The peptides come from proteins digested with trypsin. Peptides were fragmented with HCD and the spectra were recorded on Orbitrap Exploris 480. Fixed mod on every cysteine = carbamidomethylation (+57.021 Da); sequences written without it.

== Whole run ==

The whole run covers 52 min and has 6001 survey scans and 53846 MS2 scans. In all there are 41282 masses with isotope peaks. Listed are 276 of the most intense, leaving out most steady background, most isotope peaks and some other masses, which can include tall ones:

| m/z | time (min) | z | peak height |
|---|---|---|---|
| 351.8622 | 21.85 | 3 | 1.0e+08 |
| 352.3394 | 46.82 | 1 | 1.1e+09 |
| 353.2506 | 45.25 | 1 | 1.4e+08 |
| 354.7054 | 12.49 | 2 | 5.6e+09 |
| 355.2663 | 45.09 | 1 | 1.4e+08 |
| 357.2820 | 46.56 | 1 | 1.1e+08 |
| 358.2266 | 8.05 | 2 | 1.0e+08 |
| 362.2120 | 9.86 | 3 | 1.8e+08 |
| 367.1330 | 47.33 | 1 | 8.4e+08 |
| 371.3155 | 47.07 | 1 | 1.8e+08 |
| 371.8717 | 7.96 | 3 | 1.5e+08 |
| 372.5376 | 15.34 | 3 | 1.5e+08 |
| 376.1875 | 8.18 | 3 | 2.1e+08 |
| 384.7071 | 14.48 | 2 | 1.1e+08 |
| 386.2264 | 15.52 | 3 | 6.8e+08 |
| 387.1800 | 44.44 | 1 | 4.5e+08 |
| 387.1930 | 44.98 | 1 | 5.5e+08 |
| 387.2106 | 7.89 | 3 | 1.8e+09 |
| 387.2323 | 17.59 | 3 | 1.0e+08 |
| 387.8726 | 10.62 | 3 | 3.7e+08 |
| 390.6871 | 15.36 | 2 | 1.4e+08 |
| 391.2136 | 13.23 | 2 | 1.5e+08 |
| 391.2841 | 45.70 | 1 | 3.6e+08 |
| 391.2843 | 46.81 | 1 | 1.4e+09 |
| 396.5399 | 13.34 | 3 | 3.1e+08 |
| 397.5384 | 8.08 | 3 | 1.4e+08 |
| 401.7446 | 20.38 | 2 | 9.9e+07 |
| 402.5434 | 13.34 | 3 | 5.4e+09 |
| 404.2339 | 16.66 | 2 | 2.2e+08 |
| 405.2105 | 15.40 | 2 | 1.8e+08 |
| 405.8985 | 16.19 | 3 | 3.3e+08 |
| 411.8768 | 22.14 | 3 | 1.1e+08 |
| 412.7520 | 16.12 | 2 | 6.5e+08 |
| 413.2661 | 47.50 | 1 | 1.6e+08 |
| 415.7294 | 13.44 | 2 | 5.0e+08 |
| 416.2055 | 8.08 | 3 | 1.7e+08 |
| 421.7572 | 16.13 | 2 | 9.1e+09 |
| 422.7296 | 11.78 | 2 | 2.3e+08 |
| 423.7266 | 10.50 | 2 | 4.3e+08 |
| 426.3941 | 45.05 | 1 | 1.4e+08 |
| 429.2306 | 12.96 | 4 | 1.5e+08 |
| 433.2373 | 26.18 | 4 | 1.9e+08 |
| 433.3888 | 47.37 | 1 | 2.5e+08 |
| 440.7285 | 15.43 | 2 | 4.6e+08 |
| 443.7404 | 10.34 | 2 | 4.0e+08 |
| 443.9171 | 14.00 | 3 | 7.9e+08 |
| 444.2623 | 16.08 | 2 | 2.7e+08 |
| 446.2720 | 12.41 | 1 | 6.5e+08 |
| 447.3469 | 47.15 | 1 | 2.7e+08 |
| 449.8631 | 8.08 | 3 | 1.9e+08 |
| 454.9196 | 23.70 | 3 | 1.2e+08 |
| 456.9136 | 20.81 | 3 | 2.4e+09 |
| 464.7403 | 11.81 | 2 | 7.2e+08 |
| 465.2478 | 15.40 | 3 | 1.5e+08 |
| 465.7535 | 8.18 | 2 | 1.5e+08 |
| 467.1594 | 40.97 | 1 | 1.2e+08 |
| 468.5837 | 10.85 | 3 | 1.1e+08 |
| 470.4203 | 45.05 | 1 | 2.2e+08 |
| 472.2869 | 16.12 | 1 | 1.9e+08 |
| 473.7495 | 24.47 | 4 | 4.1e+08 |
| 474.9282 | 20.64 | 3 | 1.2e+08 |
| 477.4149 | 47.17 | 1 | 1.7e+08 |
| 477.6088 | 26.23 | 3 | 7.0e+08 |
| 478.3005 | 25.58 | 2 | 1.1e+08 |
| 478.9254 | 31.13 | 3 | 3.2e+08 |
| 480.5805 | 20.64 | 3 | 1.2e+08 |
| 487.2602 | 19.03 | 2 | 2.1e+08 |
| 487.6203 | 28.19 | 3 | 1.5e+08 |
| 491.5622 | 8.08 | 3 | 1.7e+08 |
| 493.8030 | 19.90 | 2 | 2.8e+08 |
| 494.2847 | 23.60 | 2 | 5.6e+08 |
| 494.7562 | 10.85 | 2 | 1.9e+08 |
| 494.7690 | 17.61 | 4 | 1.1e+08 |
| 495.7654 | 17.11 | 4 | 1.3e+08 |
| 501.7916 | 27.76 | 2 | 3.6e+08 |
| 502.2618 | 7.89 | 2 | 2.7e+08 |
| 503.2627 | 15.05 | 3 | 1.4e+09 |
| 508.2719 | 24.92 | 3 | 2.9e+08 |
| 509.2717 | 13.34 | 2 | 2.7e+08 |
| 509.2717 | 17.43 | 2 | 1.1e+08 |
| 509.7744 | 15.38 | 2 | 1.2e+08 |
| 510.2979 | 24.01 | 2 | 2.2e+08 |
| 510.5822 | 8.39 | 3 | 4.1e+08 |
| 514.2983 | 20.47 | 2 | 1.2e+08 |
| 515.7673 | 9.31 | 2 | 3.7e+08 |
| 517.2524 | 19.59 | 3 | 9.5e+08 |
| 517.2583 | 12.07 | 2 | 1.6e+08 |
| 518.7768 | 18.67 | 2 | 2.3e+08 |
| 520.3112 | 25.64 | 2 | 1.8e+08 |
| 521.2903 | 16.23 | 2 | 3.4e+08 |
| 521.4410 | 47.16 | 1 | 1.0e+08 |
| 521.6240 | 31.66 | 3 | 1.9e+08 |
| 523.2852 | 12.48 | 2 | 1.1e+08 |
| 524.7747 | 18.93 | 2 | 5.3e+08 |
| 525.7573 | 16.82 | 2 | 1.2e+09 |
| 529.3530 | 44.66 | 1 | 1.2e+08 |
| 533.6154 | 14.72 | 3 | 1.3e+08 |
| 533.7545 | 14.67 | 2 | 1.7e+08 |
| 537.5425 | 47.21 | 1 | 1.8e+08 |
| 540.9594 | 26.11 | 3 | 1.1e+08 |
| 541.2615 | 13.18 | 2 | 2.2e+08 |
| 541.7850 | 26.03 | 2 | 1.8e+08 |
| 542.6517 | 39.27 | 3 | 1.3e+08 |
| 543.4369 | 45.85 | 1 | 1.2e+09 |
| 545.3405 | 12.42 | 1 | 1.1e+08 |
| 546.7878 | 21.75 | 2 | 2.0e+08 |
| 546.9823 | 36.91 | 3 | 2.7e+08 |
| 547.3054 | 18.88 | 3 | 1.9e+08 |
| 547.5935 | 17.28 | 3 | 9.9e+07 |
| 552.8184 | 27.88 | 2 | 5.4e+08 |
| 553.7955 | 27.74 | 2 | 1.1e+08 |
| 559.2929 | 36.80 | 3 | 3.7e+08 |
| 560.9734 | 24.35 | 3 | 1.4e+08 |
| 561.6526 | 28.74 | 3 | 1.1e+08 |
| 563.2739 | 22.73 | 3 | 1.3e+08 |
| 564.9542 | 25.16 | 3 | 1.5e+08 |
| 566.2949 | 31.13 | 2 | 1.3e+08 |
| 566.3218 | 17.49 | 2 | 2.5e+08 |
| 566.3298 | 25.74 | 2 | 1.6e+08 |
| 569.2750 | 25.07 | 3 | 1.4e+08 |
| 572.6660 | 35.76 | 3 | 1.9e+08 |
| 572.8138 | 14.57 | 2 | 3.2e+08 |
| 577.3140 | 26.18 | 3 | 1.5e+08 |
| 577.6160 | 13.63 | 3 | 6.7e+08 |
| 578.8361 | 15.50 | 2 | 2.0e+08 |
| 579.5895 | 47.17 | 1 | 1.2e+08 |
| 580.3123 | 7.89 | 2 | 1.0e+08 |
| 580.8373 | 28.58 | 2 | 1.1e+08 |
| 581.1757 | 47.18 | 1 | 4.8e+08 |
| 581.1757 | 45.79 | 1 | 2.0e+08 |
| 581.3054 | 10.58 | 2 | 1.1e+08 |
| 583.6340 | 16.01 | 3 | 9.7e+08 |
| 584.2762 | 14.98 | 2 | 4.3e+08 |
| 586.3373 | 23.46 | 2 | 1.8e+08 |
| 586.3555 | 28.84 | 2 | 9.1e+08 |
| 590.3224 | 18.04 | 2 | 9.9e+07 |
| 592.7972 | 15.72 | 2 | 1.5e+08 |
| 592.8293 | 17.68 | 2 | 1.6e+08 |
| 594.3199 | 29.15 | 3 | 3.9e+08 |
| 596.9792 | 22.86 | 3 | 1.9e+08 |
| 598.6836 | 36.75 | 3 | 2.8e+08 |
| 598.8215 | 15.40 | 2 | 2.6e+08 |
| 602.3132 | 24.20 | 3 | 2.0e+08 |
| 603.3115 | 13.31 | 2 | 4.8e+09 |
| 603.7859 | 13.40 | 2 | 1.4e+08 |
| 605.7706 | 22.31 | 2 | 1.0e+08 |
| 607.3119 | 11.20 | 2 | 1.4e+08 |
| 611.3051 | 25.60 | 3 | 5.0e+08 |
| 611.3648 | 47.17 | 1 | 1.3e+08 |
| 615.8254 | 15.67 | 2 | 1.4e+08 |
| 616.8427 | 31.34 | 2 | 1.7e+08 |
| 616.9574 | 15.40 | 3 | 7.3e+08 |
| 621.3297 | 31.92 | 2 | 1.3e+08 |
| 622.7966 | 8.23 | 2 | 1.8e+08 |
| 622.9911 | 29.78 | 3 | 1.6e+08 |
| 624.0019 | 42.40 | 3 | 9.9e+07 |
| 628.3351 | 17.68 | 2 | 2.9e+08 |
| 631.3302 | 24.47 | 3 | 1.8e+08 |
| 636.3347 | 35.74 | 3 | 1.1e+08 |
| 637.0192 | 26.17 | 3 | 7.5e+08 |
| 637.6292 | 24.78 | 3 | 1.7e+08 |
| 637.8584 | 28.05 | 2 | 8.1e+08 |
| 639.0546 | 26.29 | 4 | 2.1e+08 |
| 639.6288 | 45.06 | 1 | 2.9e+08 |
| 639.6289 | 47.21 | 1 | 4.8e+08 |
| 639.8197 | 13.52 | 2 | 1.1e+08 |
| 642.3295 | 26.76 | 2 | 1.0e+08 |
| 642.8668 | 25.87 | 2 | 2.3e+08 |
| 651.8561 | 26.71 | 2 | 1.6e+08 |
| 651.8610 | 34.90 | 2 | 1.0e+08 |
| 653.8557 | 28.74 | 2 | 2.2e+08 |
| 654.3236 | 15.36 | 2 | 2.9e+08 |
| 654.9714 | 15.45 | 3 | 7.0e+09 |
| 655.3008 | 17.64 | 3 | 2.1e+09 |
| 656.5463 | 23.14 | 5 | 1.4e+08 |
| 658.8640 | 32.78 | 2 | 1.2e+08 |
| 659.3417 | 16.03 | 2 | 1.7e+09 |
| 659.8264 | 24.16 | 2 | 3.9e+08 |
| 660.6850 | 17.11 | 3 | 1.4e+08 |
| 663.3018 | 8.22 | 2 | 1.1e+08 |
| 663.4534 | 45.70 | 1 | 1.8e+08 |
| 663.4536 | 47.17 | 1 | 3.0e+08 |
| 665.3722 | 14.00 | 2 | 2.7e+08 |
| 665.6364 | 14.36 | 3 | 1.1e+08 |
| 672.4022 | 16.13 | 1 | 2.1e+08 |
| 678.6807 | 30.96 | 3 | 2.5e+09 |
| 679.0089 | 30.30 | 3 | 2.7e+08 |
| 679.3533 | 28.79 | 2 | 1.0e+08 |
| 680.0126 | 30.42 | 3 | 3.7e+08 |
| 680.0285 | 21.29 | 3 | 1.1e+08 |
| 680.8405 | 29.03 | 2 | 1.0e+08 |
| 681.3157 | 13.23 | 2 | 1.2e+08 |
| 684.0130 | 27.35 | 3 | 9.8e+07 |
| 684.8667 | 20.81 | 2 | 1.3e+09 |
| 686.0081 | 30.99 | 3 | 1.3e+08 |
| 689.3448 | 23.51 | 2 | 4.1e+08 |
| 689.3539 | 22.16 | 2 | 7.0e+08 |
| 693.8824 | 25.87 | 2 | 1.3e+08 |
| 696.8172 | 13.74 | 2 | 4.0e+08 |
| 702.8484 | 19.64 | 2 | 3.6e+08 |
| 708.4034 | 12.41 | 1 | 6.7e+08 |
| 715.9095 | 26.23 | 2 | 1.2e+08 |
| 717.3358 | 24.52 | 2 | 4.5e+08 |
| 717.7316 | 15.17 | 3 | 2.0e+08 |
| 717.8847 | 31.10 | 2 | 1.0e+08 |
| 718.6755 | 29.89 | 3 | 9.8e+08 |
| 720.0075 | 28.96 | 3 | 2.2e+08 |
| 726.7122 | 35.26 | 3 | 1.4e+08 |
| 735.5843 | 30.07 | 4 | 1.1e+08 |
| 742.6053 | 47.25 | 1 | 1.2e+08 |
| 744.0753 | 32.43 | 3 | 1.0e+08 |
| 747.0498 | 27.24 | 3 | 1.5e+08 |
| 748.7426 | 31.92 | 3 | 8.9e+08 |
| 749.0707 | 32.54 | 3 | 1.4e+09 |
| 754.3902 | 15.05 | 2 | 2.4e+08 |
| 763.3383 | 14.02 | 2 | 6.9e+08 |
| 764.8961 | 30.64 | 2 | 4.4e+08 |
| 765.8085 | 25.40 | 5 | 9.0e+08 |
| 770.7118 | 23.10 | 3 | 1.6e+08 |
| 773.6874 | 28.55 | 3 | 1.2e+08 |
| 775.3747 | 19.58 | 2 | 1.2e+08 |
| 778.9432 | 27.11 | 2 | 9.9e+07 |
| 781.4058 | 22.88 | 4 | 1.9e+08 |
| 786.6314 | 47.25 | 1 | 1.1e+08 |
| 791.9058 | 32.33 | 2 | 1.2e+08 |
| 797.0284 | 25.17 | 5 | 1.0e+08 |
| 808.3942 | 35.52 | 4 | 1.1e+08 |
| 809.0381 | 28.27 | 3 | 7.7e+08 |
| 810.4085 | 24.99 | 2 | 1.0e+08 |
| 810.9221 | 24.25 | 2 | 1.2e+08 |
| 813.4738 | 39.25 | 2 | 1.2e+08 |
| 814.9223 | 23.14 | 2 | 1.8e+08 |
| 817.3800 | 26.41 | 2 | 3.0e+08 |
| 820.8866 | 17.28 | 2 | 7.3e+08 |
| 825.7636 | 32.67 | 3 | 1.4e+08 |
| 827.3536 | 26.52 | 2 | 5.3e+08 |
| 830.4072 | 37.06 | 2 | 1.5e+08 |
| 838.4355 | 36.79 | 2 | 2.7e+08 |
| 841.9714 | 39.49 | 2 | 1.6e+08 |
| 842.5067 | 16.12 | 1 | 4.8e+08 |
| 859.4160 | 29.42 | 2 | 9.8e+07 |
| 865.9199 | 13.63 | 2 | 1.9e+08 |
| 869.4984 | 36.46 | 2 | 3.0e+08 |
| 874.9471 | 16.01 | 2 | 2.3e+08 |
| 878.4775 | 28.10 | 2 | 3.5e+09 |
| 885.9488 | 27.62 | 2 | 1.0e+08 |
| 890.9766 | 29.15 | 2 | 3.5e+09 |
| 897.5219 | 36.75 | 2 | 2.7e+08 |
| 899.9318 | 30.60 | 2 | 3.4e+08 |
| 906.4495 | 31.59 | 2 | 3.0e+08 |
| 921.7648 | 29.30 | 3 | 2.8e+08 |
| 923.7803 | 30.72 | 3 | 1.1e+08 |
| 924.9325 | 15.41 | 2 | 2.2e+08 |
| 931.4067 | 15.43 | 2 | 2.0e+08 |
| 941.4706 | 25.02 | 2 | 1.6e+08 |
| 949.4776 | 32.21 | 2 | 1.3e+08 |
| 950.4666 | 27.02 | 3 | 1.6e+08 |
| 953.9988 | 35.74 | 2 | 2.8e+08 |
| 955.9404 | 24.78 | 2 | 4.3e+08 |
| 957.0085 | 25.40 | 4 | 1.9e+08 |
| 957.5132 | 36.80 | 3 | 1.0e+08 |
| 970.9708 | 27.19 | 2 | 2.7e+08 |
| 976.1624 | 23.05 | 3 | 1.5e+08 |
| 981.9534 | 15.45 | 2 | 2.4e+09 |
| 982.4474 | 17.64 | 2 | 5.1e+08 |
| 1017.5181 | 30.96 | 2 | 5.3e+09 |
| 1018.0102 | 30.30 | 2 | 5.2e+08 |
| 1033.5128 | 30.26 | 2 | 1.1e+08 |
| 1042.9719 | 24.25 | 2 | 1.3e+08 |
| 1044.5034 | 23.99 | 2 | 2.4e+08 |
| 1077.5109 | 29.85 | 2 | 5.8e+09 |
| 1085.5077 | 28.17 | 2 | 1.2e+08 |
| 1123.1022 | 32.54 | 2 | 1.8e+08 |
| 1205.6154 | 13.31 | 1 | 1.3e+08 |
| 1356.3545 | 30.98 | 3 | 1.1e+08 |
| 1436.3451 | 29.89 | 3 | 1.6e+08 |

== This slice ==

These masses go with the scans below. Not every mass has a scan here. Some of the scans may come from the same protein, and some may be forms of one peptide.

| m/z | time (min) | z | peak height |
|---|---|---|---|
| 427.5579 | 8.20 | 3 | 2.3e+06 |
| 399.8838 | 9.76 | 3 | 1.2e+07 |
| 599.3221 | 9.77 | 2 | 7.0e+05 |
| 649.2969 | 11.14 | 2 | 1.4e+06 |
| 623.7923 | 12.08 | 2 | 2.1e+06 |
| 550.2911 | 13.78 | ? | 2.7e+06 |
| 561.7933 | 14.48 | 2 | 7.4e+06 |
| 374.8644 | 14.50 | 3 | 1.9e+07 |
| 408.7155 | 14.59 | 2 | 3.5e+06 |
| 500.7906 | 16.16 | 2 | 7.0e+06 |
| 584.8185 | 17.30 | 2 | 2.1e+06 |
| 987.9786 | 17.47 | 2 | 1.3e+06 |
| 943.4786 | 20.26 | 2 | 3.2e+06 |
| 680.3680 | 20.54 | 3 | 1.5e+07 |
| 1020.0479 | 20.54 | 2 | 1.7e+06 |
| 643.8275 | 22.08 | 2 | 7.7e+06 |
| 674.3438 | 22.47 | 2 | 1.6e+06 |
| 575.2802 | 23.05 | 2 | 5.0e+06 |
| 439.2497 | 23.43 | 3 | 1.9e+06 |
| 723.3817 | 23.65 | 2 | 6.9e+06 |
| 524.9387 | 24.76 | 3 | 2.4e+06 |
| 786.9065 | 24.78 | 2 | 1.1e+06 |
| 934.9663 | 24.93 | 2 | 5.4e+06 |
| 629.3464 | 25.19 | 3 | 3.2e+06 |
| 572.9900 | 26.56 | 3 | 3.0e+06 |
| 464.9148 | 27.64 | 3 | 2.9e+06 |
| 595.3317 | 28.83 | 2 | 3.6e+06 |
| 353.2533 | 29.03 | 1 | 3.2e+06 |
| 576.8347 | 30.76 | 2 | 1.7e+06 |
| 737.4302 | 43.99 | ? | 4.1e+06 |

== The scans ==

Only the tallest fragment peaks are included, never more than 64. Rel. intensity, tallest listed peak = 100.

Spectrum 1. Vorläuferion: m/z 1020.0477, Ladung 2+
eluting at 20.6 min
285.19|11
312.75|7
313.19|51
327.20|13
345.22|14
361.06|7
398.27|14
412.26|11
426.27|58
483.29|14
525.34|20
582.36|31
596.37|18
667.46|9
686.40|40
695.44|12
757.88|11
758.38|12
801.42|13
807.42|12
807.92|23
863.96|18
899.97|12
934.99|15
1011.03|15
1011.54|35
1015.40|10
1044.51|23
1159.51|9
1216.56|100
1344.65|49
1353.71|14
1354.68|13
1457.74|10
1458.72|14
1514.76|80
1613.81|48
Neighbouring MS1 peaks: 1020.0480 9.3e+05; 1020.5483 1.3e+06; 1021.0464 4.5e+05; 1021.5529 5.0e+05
Fragment ions: 345.22 [y3 +GIR] | 686.40 [y6 +QNV] | 801.42 [y7 +D] | 1044.51 [y9 +NE] | 1159.51 [y10 +D] | 1216.56 [y11 +G] | 1344.65 [y12 +K] | 1457.74 [y13 +L] | 1514.76 [y14 +G] | 757.88 [y14 2+] | 1613.81 [y15 +V] | 807.42 [y15 2+] | 863.96 [y16 2+ +I] | 934.99 [y18 2+ +AA] | 313.19 [b4] | 426.27 [b5 +I] | 525.34 [b6 +V] | 582.36 [b7 +G] | 695.44 [b8 +L] | 1353.71 [b14] | 285.19 [a4] | 398.27 [a5] | 1011.03 [p-H2O 2+] | 1011.54 [p-NH3 2+] | 327.20 [internal-AAAI] | 758.38 [y14 2+ M+1] | 807.92 [y15 2+ M+1]
Peptide call: VAAAIVGLKGDNEDQNVGIR [very high, 99%]

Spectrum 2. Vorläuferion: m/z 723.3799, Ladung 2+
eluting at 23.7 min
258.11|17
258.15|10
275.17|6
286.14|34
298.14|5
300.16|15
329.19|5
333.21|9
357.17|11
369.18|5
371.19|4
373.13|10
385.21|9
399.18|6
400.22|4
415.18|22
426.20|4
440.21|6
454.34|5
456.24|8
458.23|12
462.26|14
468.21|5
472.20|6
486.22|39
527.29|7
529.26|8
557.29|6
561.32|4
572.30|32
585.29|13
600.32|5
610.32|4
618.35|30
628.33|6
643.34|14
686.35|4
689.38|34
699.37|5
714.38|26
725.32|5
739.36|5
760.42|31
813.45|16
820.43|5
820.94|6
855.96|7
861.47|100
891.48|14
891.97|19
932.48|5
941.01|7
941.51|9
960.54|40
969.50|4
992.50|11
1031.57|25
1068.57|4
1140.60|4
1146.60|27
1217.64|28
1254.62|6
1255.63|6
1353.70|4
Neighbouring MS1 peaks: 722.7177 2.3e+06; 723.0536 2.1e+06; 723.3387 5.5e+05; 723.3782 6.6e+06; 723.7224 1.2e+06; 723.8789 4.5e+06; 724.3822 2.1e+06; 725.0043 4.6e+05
Fragment ions: 333.21 [y3 +VSK] | 462.26 [y4 +E] | 561.32 [y5 +V] | 618.35 [y6 +G] | 689.38 [y7 +A] | 760.42 [y8 +A] | 861.47 [y9 +T] | 960.54 [y10 +V] | 1031.57 [y11 +A] | 1146.60 [y12 +D] | 1217.64 [y13 +A] | 300.16 [b3 +DIA] | 415.18 [b4 +D] | 486.22 [b5 +A] | 585.29 [b6 +V] | 600.32 [y13-H2O 2+] | 468.21 [b5-H2O] | 739.36 [b8-H2O] | 458.23 [a5] | 557.29 [a6] | 714.38 [p-H2O 2+] | 258.11 [internal-ADA] | 371.19 [internal-IADA]
Peptide call: DIADAVTAAGVEVSK [very high, 99%]
Apparently also in the isolation window: ADVVAALEGGEKNVVAAPAEQK [z=3] - 275.17 [y2] | 286.14 [b3] | 385.21 [b4] | 456.24 [b5] | 572.30 [y5] | 643.34 [y6] | 813.45 [y8] | 1353.70 [b14]

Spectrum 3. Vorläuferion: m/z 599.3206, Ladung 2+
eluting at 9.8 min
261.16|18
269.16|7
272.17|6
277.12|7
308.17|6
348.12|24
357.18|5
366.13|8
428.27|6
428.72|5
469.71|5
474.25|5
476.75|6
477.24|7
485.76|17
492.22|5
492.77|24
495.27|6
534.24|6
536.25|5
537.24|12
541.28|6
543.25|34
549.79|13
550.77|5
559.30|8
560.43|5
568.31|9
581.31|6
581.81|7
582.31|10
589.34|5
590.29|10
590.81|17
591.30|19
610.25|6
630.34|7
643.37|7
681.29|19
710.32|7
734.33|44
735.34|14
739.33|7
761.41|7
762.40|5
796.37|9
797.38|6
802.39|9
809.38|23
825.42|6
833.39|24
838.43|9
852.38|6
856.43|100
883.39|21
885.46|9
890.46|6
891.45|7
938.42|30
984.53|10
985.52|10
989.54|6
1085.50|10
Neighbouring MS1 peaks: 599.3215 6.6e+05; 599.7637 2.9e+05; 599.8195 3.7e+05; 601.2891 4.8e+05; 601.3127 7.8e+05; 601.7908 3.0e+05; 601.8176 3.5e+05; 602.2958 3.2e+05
Fragment ions: 559.30 [y5] | 630.34 [y6 +A] | 856.43 [y8 +PE] | 428.72 [y8 2+] | 984.53 [y9 +K] | 492.77 [y9 2+] | 549.79 [y10 2+ +N] | 568.31 [b5] | 838.43 [y8-H2O] | 541.28 [y10-NH3 2+] | 590.81 [p-NH3 2+] | 492.22 [internal-PEAGH]
Peptide call: VNKPEAGHFAK [very high, 98%]
Apparently also in the isolation window: IFEKACSESK [z=2] - 261.16 [b2] | 589.34 [b5] | 610.25 [y5] | 681.29 [y6] | 809.38 [y7] | 938.42 [y8] | 1085.50 [y9]

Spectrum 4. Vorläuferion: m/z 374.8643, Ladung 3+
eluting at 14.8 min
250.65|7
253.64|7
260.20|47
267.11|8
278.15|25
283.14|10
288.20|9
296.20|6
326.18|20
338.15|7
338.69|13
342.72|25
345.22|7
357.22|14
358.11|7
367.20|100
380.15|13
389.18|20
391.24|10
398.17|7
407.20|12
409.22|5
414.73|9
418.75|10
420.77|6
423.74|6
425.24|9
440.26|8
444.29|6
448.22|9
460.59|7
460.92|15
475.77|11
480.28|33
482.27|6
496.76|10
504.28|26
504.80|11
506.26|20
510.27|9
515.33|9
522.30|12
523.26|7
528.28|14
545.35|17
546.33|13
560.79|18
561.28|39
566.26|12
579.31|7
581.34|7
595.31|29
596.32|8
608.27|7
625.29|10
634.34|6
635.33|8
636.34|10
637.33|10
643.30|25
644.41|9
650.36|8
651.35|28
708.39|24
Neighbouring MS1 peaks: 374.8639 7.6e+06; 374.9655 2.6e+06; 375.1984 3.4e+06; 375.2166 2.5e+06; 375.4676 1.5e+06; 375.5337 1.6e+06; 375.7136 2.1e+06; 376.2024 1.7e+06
Fragment ions: 367.20 [y3 +YGK] | 480.28 [y4 +L] | 595.31 [y5 +D] | 708.39 [y6 +L] | 418.75 [y7 2+ +K] | 475.77 [y8 2+ +N] | 504.28 [y9 2+ +G] | 528.28 [b5] | 643.30 [b6 +D] | 398.17 [b4-NH3] | 510.27 [b5-H2O] | 625.29 [b6-H2O]
Peptide call: DGNKLDLYGK [very high, 99%]

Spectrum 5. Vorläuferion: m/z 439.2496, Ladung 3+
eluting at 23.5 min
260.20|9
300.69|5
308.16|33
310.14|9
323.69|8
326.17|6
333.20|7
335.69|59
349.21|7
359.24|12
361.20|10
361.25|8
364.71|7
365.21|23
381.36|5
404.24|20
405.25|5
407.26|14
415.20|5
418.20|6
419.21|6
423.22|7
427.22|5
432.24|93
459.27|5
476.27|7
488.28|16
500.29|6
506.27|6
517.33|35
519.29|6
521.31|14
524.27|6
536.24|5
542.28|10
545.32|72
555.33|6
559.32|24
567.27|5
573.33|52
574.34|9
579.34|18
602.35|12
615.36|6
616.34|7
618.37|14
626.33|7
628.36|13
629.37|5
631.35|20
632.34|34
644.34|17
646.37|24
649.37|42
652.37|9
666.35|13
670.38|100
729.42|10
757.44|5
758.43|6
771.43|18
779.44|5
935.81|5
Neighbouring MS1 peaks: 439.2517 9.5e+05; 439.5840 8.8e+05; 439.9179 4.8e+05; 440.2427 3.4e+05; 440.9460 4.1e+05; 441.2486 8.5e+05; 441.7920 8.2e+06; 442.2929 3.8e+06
Fragment ions: 361.25 [y3 +LTK] | 476.27 [y4 +D] | 573.33 [y5 +P] | 670.38 [y6 +P] | 335.69 [y6 2+] | 771.43 [y7 +T] | 361.20 [b3 +RGF] | 432.24 [b4 +A] | 545.32 [b5 +I] | 646.37 [b6 +T] | 323.69 [b6 2+] | 652.37 [y6-H2O] | 415.20 [b4-NH3] | 628.36 [b6-H2O] | 333.20 [a3] | 404.24 [a4] | 618.37 [a6] | 310.14 [internal-PPD] | 326.17 [internal-PDL] | 423.22 [internal-PPDL] | 427.22 [internal-PDLT] | 524.27 [internal-PPDLT]
Peptide call: RGFAITPPDLTK [very high, 99%]

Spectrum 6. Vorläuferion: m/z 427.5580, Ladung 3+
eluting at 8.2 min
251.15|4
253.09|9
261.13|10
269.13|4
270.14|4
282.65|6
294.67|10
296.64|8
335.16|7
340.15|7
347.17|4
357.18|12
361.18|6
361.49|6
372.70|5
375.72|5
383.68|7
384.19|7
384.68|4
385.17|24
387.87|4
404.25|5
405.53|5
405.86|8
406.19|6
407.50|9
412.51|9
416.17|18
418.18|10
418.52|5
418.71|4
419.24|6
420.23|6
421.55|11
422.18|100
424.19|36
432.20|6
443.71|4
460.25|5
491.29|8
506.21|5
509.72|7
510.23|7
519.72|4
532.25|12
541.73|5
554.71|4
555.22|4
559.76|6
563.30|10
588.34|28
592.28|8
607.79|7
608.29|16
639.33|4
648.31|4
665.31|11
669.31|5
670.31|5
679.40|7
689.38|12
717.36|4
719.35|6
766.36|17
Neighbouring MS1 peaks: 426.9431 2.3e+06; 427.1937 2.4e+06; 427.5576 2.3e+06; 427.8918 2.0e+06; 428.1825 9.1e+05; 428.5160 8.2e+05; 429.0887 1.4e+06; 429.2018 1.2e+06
Fragment ions: 404.25 [y4] | 491.29 [y5 +S] | 588.34 [y6 +P] | 294.67 [y6 2+] | 689.38 [y7 +T] | 424.19 [b4] | 261.13 [b5 2+ +P] | 592.28 [b6 +A] | 296.64 [b6 2+] | 347.17 [b7 2+ +T] | 420.23 [y9-H2O 2+] | 421.55 [p-H2O 3+] | 270.14 [internal-PAT]
Peptide call: THGQPATPSTVGK [very high, 99%]
Apparently also in the isolation window: GTAM(+15.99)NPVDHPHGGGEGR [z=4] - 361.18 [y3] | 532.25 [y6] | 669.31 [y7] | 766.36 [y8]

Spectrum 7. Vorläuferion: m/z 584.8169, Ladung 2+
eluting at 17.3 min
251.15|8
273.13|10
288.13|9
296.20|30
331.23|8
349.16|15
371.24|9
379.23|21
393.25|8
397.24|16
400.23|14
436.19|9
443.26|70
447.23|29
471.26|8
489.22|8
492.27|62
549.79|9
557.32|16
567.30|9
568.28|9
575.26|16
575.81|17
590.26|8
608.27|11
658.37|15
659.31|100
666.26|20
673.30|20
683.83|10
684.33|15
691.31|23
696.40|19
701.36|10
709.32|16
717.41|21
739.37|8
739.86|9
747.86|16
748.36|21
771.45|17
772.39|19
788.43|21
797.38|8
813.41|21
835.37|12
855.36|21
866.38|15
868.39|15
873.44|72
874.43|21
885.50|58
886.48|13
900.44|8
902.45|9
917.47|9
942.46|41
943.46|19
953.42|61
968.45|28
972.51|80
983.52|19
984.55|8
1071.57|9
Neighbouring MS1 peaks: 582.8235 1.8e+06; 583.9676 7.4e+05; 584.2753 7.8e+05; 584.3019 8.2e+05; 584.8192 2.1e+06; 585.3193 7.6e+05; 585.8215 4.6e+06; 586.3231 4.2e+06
Fragment ions: 447.23 [y4] | 659.31 [y6 +PD] | 772.39 [y7 +L] | 873.44 [y8 +T] | 972.51 [y9 +V] | 1071.57 [y10 +V] | 296.20 [b3 +PVV] | 397.24 [b4 +T] | 379.23 [b4-H2O] | 575.81 [p-H2O 2+]
Peptide call: PVVTLPDGSQR [very high, 99%]

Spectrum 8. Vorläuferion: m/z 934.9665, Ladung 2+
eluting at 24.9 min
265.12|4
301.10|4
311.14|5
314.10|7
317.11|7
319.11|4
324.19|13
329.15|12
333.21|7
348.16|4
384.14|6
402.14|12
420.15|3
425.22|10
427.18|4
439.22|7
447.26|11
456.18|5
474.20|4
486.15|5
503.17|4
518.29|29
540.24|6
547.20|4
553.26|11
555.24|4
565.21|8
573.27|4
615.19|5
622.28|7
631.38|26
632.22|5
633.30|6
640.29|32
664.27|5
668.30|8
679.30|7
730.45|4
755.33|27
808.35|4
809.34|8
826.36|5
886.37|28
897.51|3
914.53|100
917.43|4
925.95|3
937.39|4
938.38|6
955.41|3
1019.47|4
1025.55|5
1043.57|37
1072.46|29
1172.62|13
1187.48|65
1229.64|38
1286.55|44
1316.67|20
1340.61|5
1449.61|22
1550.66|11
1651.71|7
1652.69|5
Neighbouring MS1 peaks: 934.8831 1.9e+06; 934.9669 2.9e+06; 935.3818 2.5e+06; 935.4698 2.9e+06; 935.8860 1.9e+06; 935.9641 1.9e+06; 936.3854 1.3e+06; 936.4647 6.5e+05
Fragment ions: 333.21 [y3 +SVK] | 447.26 [y4 +N] | 518.29 [y5 +A] | 631.38 [y6 +I] | 730.45 [y7 +V] | 914.53 [y9 +PS] | 1043.57 [y10 +E] | 1172.62 [y11 +E] | 1229.64 [y12 +G] | 1316.67 [y13 +S] | 324.19 [b3 +(-17.03)-QIV] | 439.22 [b4 +D] | 553.26 [b5 +N] | 640.29 [b6 +S] | 826.36 [b8 +GE] | 955.41 [b9 +E] | 897.51 [y9-NH3] | 622.28 [b6-H2O] | 679.30 [b7-H2O] | 808.35 [b8-H2O] | 809.34 [b8-NH3] | 937.39 [b9-H2O] | 938.38 [b9-NH3] | 317.11 [internal-DNS] | 329.15 [internal-VDN]
Peptide call: (-17.03)-QIVDNSGEEPSVIANSVK [very high, 99%]
Apparently also in the isolation window: GCTTYVDWMSQDSYR [z=2] - 319.11 [b3] | 420.15 [b4] | 425.22 [y3] | 540.24 [y4] | 668.30 [y5] | 755.33 [y6] | 886.37 [y7] | 1072.46 [y8] | 1187.48 [y9] | 1286.55 [y10] | 1449.61 [y11] | 1550.66 [y12] | 1651.71 [y13]

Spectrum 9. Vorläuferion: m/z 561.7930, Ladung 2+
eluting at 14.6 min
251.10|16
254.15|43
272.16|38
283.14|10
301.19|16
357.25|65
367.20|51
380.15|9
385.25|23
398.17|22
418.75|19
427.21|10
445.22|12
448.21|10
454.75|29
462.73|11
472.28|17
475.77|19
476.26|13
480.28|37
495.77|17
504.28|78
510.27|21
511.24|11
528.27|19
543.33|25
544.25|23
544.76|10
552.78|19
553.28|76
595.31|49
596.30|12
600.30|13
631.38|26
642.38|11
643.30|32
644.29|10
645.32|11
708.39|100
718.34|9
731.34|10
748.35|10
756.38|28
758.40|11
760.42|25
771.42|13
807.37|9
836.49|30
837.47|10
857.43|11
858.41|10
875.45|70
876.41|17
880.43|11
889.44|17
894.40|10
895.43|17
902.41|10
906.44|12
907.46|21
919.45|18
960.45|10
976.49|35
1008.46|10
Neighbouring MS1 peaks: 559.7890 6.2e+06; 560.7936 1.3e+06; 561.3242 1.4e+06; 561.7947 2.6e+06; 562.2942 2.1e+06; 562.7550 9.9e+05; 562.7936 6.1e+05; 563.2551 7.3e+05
The same neutral mass as scan 4, at another charge and at about the same time. Shared peaks include scan 4's b6, y3, y4, y5, y6, y7 2+, y8 2+ and y9 2+.
Fragment ions: 367.20 [y3 +YGK] | 480.28 [y4 +L] | 595.31 [y5 +D] | 708.39 [y6 +L] | 836.49 [y7 +K] | 418.75 [y7 2+] | 475.77 [y8 2+ +N] | 504.28 [y9 2+ +G] | 528.27 [b5] | 643.30 [b6 +D] | 756.38 [b7 +L] | 919.45 [b8 +Y] | 495.77 [y9-NH3 2+] | 398.17 [b4-NH3] | 510.27 [b5-H2O] | 511.24 [b5-NH3] | 902.41 [b8-NH3] | 552.78 [p-H2O 2+] | 553.28 [p-NH3 2+]
Peptide call: DGNKLDLYGK [very high, 99%]

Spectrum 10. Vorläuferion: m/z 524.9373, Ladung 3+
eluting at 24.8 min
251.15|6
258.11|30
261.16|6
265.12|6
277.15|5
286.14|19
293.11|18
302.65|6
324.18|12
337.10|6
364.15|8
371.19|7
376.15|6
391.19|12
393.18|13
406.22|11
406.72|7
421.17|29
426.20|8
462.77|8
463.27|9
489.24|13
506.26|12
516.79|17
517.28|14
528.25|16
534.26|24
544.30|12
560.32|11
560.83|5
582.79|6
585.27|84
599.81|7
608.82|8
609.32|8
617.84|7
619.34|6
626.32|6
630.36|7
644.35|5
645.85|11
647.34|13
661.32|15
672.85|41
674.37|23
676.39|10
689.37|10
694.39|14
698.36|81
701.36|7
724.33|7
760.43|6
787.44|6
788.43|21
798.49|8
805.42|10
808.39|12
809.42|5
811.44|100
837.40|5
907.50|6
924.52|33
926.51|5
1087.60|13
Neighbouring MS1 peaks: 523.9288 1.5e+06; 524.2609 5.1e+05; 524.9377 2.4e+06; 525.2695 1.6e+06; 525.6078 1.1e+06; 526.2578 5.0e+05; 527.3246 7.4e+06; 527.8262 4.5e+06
Fragment ions: 391.19 [y3 +SER] | 528.25 [y4 +H] | 585.27 [y5 +G] | 698.36 [y6 +I] | 811.44 [y7 +I] | 924.52 [y8 +I] | 462.77 [y8 2+] | 1087.60 [y9 +Y] | 544.30 [y9 2+] | 608.82 [y10 2+ +E] | 644.35 [y11 2+ +A] | 672.85 [y12 2+ +G] | 286.14 [b3 +DIG] | 907.50 [y8-NH3] | 599.81 [y10-H2O 2+] | 626.32 [b12-H2O 2+] | 258.11 [internal-GAE] | 265.12 [internal-EY-CO] | 277.15 [internal-YI] | 293.11 [internal-EY] | 364.15 [internal-AEY] | 371.19 [internal-IGAE] | 421.17 [internal-GAEY] | 463.27 [y8 2+ M+1] | 609.32 [y10 2+ M+1]
Peptide call: DIGAEYIIIGHSER [very high, 99%]

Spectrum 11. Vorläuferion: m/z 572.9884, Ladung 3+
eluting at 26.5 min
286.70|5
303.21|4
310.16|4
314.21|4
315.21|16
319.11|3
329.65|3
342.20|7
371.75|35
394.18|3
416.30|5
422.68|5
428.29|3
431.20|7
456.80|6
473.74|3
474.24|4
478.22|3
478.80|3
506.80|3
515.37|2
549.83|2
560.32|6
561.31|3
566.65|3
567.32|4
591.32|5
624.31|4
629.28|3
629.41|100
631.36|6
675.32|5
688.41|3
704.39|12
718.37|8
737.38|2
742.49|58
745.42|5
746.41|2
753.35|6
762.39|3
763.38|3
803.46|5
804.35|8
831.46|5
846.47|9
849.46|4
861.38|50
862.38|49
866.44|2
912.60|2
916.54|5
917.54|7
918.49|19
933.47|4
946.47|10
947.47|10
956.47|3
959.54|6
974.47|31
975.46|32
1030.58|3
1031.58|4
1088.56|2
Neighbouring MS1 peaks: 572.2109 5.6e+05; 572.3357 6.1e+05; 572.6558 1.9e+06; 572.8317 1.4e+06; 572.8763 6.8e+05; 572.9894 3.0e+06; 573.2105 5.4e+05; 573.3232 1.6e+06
Fragment ions: 303.21 [y2 +KR] | 416.30 [y3 +L] | 515.37 [y4 +V] | 286.70 [y5 2+ +G] | 629.41 [y6 +G] | 315.21 [y6 2+] | 742.49 [y7 +I] | 371.75 [y7 2+] | 428.29 [y8 2+ +I] | 912.60 [y9 +G] | 456.80 [y9 2+] | 549.83 [y11 2+ +GE] | 675.32 [b6] | 861.38 [b8 +EG] | 431.20 [b8 2+] | 974.47 [b9 +I] | 329.65 [b6-NH3 2+] | 394.18 [b7-NH3 2+] | 422.68 [b8-NH3 2+] | 946.47 [a9] | 947.47 [a9 M+1]
Peptide call: ERFNAGEGIIGGVLKR isolated at M+1 [high, 90%]
From: diguanylate cyclase (MXAN_3705, Q1D632)
Apparently also in the isolation window: VELVLLTSDR [z=2] - 342.20 [b3] | 478.22 [y4] | 704.39 [y6] | 803.46 [y7] | 916.54 [y8]

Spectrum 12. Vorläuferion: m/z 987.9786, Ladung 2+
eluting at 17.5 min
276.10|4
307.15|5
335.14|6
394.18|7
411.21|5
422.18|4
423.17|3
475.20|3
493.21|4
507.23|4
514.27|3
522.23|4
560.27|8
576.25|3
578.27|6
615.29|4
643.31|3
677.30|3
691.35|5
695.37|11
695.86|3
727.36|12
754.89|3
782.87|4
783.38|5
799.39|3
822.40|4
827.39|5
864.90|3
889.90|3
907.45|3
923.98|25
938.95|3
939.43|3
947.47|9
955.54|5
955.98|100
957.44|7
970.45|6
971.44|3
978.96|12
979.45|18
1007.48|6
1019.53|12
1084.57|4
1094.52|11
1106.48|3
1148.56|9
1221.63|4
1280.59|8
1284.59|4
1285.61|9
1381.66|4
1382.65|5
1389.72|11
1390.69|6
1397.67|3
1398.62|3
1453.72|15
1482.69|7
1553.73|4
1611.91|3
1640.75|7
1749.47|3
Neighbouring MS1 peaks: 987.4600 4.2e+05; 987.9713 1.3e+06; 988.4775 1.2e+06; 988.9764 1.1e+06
Fragment ions: 507.23 [y5] | 578.27 [y6 +A] | 691.35 [y7 +I] | 1019.53 [y11] | 1148.56 [y12 +E] | 1285.61 [y13 +H] | 643.31 [y13 2+] | 1453.72 [y15 +PA] | 727.36 [y15 2+] | 864.90 [y17 2+ +M(+15.99)Q] | 394.18 [b3 +VFM(+15.99)] | 522.23 [b4 +Q] | 827.39 [b7 +PAH] | 1284.59 [b12] | 1397.67 [b13 +I] | 514.27 [y6-CH4SO] | 1084.57 [y12-CH4SO] | 782.87 [b16-H2O 2+] | 783.38 [b16-NH3 2+] | 799.39 [a7] | 978.96 [p-H2O 2+] | 979.45 [p-NH3 2+] | 276.10 [internal-GAM(+15.99)]
Peptide call: VFM(+15.99)QPAHEGTGIIAGGAM(+15.99)R [very high, 99%]

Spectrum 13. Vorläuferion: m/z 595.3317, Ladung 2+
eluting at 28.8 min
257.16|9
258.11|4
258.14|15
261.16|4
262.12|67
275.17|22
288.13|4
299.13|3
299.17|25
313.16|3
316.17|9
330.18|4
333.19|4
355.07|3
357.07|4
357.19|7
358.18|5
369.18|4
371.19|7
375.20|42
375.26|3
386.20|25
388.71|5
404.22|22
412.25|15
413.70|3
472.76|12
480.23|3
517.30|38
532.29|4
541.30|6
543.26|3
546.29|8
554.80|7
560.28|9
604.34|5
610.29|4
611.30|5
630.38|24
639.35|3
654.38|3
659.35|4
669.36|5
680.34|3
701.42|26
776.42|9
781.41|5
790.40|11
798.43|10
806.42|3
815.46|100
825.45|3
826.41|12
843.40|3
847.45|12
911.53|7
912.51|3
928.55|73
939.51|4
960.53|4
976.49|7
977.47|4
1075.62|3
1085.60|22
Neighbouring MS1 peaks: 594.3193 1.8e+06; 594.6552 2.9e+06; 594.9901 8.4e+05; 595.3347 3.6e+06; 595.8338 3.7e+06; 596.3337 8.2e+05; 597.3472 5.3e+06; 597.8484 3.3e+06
Fragment ions: 275.17 [y2 +QK] | 404.22 [y3 +E] | 517.30 [y4 +I] | 630.38 [y5 +I] | 701.42 [y6 +A] | 815.46 [y7 +N] | 928.55 [y8 +I] | 1075.62 [y9 +F] | 262.12 [b2 +NF] | 375.20 [b3 +I] | 560.28 [b5 +NA] | 257.16 [y2-H2O] | 258.14 [y2-NH3] | 386.20 [y3-H2O] | 798.43 [y7-NH3] | 911.53 [y8-NH3] | 357.19 [b3-H2O] | 532.29 [a5] | 261.16 [internal-FI] | 299.17 [internal-INA] | 371.19 [internal-IEQ] | 412.25 [internal-INAI]
Peptide call: NFINAIIEQK [very high, 99%]

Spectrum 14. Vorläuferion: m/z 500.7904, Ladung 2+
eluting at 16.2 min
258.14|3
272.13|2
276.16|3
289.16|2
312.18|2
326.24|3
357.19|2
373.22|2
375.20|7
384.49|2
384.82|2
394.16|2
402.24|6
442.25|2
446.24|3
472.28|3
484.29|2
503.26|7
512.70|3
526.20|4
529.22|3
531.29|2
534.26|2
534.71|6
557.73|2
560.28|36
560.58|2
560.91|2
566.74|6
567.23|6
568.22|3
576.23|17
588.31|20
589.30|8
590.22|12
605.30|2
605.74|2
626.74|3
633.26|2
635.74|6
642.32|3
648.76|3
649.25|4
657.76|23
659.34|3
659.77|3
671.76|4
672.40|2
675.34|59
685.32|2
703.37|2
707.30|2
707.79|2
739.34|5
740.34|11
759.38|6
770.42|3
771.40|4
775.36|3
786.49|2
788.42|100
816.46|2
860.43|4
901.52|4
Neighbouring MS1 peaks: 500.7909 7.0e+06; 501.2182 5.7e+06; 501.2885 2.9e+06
Fragment ions: 289.16 [y2 +NR] | 402.24 [y3 +I] | 531.29 [y4 +E] | 588.31 [y5 +G] | 675.34 [y6 +S] | 788.42 [y7 +L] | 901.52 [y8 +I] | 326.24 [b3 +VIL] | 272.13 [y2-NH3] | 770.42 [y7-H2O] | 771.40 [y7-NH3] | 442.25 [y8-H2O 2+] | 258.14 [internal-LSG]
Peptide call: VILSGEINR [very high, 99%]

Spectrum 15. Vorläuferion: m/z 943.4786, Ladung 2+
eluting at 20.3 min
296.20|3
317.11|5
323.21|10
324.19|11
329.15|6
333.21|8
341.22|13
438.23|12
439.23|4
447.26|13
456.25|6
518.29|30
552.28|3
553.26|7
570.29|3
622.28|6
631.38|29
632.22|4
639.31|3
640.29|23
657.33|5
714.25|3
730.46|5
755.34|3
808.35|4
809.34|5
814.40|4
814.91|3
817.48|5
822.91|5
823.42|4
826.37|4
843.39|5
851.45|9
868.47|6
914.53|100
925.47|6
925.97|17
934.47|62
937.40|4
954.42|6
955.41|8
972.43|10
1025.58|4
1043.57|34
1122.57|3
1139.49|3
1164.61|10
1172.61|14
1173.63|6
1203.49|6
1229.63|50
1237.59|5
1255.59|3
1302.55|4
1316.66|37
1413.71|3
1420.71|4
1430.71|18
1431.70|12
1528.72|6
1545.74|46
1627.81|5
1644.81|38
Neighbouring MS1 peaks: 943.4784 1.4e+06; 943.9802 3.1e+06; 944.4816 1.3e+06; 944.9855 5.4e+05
Relative to scan 8, the neutral mass is about 17.02 Da heavier. Shared peaks include that scan's y5, y6, y7, y9, y10, y11, y12 and y13. Moved by the same mass: that scan's b3 to 341.22, b4 to 456.25, b5 to 570.29, b6 to 657.33, b8 to 843.39.
Fragment ions: 333.21 [y3 +SVK] | 447.26 [y4 +N] | 518.29 [y5 +A] | 631.38 [y6 +I] | 730.46 [y7 +V] | 817.48 [y8 +S] | 914.53 [y9 +P] | 1043.57 [y10 +E] | 1172.61 [y11 +E] | 1229.63 [y12 +G] | 1316.66 [y13 +S] | 1430.71 [y14 +N] | 1545.74 [y15 +D] | 1644.81 [y16 +V] | 822.91 [y16 2+] | 341.22 [b3 +QIV] | 456.25 [b4 +D] | 570.29 [b5 +N] | 657.33 [b6 +S] | 843.39 [b8 +GE] | 972.43 [b9 +E] | 1255.59 [b12 +PSV] | 1413.71 [y14-NH3] | 1528.72 [y15-NH3] | 814.40 [y16-NH3 2+] | 323.21 [b3-H2O] | 324.19 [b3-NH3] | 438.23 [b4-H2O] | 552.28 [b5-H2O] | 553.26 [b5-NH3] | 639.31 [b6-H2O] | 640.29 [b6-NH3] | 826.37 [b8-NH3] | 954.42 [b9-H2O] | 955.41 [b9-NH3] | 1139.49 [b11-NH3] | 934.47 [p-H2O 2+] | 317.11 [internal-DNS] | 329.15 [internal-VDN]
Peptide call: QIVDNSGEEPSVIANSVK [very high, 99%]

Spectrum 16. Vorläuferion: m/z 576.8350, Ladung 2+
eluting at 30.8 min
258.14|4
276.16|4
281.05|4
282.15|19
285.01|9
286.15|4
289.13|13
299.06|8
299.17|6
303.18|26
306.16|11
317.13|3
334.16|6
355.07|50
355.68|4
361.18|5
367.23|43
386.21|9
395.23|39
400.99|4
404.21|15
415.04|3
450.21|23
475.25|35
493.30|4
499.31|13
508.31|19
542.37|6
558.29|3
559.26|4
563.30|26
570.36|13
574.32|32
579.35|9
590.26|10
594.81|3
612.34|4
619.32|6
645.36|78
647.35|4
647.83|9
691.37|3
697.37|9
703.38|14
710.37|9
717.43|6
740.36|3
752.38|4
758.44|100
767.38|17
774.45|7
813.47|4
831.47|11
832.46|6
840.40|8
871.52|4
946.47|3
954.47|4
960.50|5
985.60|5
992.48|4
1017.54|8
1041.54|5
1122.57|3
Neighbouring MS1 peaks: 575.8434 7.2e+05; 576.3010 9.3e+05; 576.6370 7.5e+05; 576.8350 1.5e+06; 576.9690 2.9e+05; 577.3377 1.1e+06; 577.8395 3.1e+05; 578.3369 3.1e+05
Fragment ions: 276.16 [y2 +EK] | 404.21 [y4 +GA] | 475.25 [y5 +A] | 574.32 [y6 +V] | 645.36 [y7 +A] | 758.44 [y8 +L] | 871.52 [y9 +I] | 282.15 [b3 +(-17.03)-QVA] | 395.23 [b4 +I] | 508.31 [b5 +L] | 579.35 [b6 +A] | 258.14 [y2-H2O] | 367.23 [a4] | 299.17 [internal-AVAG]
Peptide call: (-17.03)-QVAILAVAGAEK [very high, 99%]
Apparently also in the isolation window: KLGTGLFGGEGFIM(+15.99)QR [z=3] - 303.18 [y2] | 450.21 [y3] | 563.30 [y4] | 570.36 [b6] | 717.43 [b7] | 767.38 [y6] | 774.45 [b8] | 831.47 [b9] | 1017.54 [b11]

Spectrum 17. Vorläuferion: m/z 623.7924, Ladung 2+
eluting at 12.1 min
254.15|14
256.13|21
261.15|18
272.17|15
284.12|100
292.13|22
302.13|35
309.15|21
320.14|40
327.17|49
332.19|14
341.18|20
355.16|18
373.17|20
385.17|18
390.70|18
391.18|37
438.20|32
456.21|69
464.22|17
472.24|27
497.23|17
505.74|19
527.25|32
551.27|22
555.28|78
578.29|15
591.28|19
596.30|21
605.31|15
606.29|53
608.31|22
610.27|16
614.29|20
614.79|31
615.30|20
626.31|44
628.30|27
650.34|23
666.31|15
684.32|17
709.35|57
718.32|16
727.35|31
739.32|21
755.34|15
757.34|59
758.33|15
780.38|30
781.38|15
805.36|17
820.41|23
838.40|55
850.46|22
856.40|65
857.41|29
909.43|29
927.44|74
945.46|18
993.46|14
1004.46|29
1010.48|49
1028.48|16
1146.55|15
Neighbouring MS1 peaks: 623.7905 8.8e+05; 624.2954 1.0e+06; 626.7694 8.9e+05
Fragment ions: 320.14 [y3 +TAE] | 391.18 [y4 +A] | 945.46 [y9] | 302.13 [b3 +ATE] | 527.25 [b5 +PQ] | 628.30 [b6 +T] | 757.34 [b7 +E] | 856.40 [b8 +V] | 927.44 [b9 +A] | 1028.48 [b10 +T] | 373.17 [y4-H2O] | 472.24 [y5-H2O] | 284.12 [b3-H2O] | 610.27 [b6-H2O] | 739.32 [b7-H2O] | 838.40 [b8-H2O] | 909.43 [b9-H2O] | 1010.48 [b10-H2O] | 614.79 [p-H2O 2+] | 309.15 [internal-PQT-H2O] | 327.17 [internal-PQT] | 355.16 [internal-EPQ] | 456.21 [internal-TEPQ] | 555.28 [internal-PQTEV] | 626.31 [internal-PQTEVA]
Peptide call: ATEPQTEVATAE [very high, 99%]

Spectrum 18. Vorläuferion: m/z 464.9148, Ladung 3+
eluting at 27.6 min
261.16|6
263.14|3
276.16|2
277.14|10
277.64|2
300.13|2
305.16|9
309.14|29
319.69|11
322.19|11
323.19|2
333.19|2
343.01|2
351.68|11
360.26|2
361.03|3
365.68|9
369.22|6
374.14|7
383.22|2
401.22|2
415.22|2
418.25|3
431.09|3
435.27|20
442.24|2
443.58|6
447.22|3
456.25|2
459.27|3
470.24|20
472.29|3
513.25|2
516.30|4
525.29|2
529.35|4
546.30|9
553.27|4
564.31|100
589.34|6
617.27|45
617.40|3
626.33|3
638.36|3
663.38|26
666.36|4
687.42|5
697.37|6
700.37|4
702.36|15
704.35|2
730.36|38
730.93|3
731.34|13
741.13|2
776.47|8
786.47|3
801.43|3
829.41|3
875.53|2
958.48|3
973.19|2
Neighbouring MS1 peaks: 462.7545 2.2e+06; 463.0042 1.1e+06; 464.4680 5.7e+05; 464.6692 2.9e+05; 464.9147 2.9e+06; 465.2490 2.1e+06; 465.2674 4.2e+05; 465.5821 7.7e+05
Fragment ions: 322.19 [y2 +FR] | 435.27 [y3 +L] | 564.31 [y4 +E] | 663.38 [y5 +V] | 776.47 [y6 +L] | 470.24 [b4] | 617.27 [b5 +M(+15.99)] | 309.14 [b5 2+] | 730.36 [b6 +L] | 365.68 [b6 2+] | 415.22 [b7 2+ +V] | 305.16 [y2-NH3] | 418.25 [y3-NH3] | 546.30 [y4-H2O] | 553.27 [b5-CH4SO] | 300.13 [b5-H2O 2+] | 666.36 [b6-CH4SO] | 702.36 [a6] | 443.58 [p-CH4SO 3+] | 261.16 [internal-LF] | 374.14 [internal-PEM(+15.99)]
Peptide call: SRPEM(+15.99)LVELFR [very high, 99%]

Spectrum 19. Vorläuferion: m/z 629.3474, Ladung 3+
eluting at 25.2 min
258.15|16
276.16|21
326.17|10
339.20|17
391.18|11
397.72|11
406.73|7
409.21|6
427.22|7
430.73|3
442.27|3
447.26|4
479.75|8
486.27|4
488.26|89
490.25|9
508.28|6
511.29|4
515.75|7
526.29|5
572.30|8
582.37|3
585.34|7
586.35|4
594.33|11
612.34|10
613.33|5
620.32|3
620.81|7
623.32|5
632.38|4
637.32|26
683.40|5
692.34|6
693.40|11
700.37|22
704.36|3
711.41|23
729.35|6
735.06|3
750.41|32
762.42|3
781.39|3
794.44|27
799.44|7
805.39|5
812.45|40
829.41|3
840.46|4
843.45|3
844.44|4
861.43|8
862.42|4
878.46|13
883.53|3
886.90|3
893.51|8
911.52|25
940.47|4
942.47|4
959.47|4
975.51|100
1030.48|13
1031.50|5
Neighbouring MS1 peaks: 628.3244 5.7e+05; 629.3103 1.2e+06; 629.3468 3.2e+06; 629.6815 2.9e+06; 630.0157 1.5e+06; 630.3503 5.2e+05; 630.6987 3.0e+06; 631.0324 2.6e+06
Fragment ions: 276.16 [y2 +EK] | 391.18 [y3 +D] | 490.25 [y4 +V] | 637.32 [y5 +F] | 750.41 [y6 +I] | 878.46 [y7 +Q] | 975.51 [y8 +P] | 488.26 [y8 2+] | 843.45 [y15 2+] | 258.15 [b3 +TVG] | 582.37 [b6 +KPV] | 711.41 [b7 +E] | 812.45 [b8 +T] | 406.73 [b8 2+] | 911.52 [b9 +V] | 861.43 [y7-NH3] | 430.73 [y7-H2O 2+] | 479.75 [y8-NH3 2+] | 693.40 [b7-H2O] | 794.44 [b8-H2O] | 397.72 [b8-H2O 2+] | 893.51 [b9-H2O] | 447.26 [b9-H2O 2+] | 883.53 [a9] | 326.17 [internal-PVE] | 339.20 [internal-PQI] | 427.22 [internal-PVET] | 486.27 [internal-PQIF] | 526.29 [internal-PVETV] | 585.34 [internal-PQIFV] | 700.37 [internal-PQIFVD]
Peptide call: TVGKPVETVPQIFVDEK [very high, 99%]

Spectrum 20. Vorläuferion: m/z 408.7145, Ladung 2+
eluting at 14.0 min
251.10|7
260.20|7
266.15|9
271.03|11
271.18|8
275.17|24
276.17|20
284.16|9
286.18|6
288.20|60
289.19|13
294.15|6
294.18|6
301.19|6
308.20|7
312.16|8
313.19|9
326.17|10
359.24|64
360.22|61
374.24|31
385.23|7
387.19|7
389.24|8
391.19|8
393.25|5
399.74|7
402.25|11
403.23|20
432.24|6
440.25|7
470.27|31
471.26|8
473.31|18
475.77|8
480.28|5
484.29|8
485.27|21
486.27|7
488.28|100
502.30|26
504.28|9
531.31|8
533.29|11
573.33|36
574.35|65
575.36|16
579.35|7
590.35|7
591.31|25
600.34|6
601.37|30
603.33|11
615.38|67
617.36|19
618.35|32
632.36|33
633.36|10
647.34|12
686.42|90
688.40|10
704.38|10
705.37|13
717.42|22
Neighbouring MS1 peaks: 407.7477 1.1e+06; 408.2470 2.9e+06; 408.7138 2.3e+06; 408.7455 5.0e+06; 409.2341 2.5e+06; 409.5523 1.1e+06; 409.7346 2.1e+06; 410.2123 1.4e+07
Fragment ions: 288.20 [y2 +LR] | 403.23 [y3 +D] | 573.33 [y5 +GI] | 271.18 [y2-NH3]
Peptide call: DQGIDLR [low, 50%]

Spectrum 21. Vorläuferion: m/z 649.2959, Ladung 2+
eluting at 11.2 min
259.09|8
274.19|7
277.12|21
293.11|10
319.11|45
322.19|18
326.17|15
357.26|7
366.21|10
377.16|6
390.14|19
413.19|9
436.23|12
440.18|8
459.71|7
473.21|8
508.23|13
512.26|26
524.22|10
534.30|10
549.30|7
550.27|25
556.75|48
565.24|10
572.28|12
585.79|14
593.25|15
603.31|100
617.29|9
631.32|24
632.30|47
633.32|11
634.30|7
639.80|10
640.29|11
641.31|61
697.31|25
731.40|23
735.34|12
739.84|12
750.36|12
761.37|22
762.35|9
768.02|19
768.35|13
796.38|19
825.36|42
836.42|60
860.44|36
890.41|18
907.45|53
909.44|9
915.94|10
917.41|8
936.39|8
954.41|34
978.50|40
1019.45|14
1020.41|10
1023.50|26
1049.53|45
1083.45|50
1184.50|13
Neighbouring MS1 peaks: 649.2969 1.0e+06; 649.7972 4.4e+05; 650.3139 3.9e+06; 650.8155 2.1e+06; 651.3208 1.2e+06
Fragment ions: 322.19 [y2 +FR] | 436.23 [y3 +N] | 550.27 [y4 +N] | 697.31 [y5 +M(+15.99)] | 825.36 [y6 +Q] | 413.19 [y6 2+] | 954.41 [y7 +E] | 1083.45 [y8 +E] | 1184.50 [y9 +T] | 761.37 [y6-CH4SO] | 890.41 [y7-CH4SO] | 1019.45 [y8-CH4SO] | 326.17 [b3-H2O] | 617.29 [p-CH4SO 2+] | 640.29 [p-H2O 2+] | 390.14 [internal-QM(+15.99)N]
Peptide call: LTEEQM(+15.99)NNFR [very high, 99%]

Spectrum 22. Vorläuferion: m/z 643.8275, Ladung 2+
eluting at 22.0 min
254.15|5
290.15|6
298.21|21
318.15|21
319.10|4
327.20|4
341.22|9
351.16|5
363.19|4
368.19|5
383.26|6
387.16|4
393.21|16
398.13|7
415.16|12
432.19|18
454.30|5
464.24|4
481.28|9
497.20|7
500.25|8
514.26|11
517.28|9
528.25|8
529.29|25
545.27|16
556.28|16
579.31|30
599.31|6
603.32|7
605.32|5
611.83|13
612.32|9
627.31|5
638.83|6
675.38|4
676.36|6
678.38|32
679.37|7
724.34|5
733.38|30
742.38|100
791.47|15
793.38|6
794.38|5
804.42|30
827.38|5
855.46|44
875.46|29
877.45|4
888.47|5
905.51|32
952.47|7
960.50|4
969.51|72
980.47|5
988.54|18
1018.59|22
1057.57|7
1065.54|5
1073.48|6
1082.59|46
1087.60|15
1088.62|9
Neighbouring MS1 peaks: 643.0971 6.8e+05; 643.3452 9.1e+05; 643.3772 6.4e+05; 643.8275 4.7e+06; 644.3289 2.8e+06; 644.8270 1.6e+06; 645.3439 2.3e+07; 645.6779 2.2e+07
Fragment ions: 393.21 [y3 +M(+15.99)VK] | 556.28 [y4 +Y] | 742.38 [y6 +VS] | 855.46 [y7 +L] | 969.51 [y8 +N] | 1082.59 [y9 +I] | 318.15 [b3 +GM(+15.99)I] | 432.19 [b4 +N] | 545.27 [b5 +L] | 579.31 [y5-CH4SO] | 678.38 [y6-CH4SO] | 791.47 [y7-CH4SO] | 905.51 [y8-CH4SO] | 952.47 [y8-NH3] | 1018.59 [y9-CH4SO] | 254.15 [b3-CH4SO] | 415.16 [b4-NH3] | 481.28 [b5-CH4SO] | 528.25 [b5-NH3] | 290.15 [a3] | 517.28 [a5] | 611.83 [p-CH4SO 2+] | 327.20 [internal-NLV] | 341.22 [internal-INL] | 497.20 [internal-VSYM(+15.99)]
Peptide call: GM(+15.99)INLVSYM(+15.99)VK [very high, 99%]

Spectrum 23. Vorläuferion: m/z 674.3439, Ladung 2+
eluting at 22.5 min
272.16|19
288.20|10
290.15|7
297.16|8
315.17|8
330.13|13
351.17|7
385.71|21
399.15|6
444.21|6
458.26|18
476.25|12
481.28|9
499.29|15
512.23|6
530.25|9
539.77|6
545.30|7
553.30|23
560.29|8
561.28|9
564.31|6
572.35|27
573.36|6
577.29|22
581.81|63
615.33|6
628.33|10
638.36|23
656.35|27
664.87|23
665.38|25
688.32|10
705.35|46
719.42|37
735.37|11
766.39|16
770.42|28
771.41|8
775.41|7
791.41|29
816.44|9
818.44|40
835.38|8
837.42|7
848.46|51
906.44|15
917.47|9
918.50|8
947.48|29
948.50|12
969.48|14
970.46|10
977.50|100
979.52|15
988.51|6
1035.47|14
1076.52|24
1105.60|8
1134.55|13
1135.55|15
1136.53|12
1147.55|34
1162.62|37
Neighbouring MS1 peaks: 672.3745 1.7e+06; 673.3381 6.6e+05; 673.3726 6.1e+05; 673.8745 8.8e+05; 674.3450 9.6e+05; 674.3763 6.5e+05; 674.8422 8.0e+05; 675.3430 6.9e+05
Fragment ions: 290.15 [y2 +DR] | 476.25 [y4 +SV] | 577.29 [y5 +T] | 705.35 [y6 +Q] | 818.44 [y7 +I] | 947.48 [y8 +E] | 1076.52 [y9 +E] | 1147.55 [y10 +A] | 272.16 [b3 +SLA] | 530.25 [b5 +EE] | 688.32 [y6-NH3] | 512.23 [b5-H2O] | 330.13 [internal-AEE]
Peptide call: SLAEEIQTSVDR [very high, 99%]
Apparently also in the isolation window: ALGKEEFGNIIR [z=2] - 288.20 [y2] | 499.29 [b5] | 572.35 [y5] | 628.33 [b6] | 719.42 [y6] | 848.46 [y7] | 977.50 [y8] | 1105.60 [y9] | 1162.62 [y10]

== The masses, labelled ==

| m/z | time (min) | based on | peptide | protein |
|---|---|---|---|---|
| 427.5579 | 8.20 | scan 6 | THGQPATPSTVGK | - |
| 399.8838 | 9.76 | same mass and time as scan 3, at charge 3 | VNKPEAGHFAK | - |
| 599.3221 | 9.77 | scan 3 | VNKPEAGHFAK | - |
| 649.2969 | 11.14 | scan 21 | LTEEQM(+15.99)NNFR | - |
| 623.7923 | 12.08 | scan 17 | ATEPQTEVATAE | - |
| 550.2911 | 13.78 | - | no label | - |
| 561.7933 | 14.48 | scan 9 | DGNKLDLYGK | - |
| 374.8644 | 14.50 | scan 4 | DGNKLDLYGK | - |
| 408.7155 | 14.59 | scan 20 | DQGIDLR (uncertain) | - |
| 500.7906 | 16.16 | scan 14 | VILSGEINR | - |
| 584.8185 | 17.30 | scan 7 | PVVTLPDGSQR | - |
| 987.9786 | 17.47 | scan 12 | VFM(+15.99)QPAHEGTGIIAGGAM(+15.99)R | - |
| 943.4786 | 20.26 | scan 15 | QIVDNSGEEPSVIANSVK | - |
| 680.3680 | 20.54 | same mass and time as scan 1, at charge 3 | VAAAIVGLKGDNEDQNVGIR | - |
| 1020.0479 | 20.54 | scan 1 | VAAAIVGLKGDNEDQNVGIR | - |
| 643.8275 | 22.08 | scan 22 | GM(+15.99)INLVSYM(+15.99)VK | - |
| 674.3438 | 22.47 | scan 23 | SLAEEIQTSVDR | - |
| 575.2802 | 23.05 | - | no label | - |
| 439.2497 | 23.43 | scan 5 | RGFAITPPDLTK | - |
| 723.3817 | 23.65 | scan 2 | DIADAVTAAGVEVSK | - |
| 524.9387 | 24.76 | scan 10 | DIGAEYIIIGHSER | - |
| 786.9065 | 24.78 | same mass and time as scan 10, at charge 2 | DIGAEYIIIGHSER | - |
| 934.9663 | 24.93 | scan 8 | (-17.03)-QIVDNSGEEPSVIANSVK | - |
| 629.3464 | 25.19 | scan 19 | TVGKPVETVPQIFVDEK | - |
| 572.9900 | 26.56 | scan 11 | ERFNAGEGIIGGVLKR isolated at M+1 | diguanylate cyclase (Q1D632) |
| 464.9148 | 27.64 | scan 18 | SRPEM(+15.99)LVELFR | - |
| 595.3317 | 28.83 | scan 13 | NFINAIIEQK | - |
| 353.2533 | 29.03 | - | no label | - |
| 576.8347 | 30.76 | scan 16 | (-17.03)-QVAILAVAGAEK | - |
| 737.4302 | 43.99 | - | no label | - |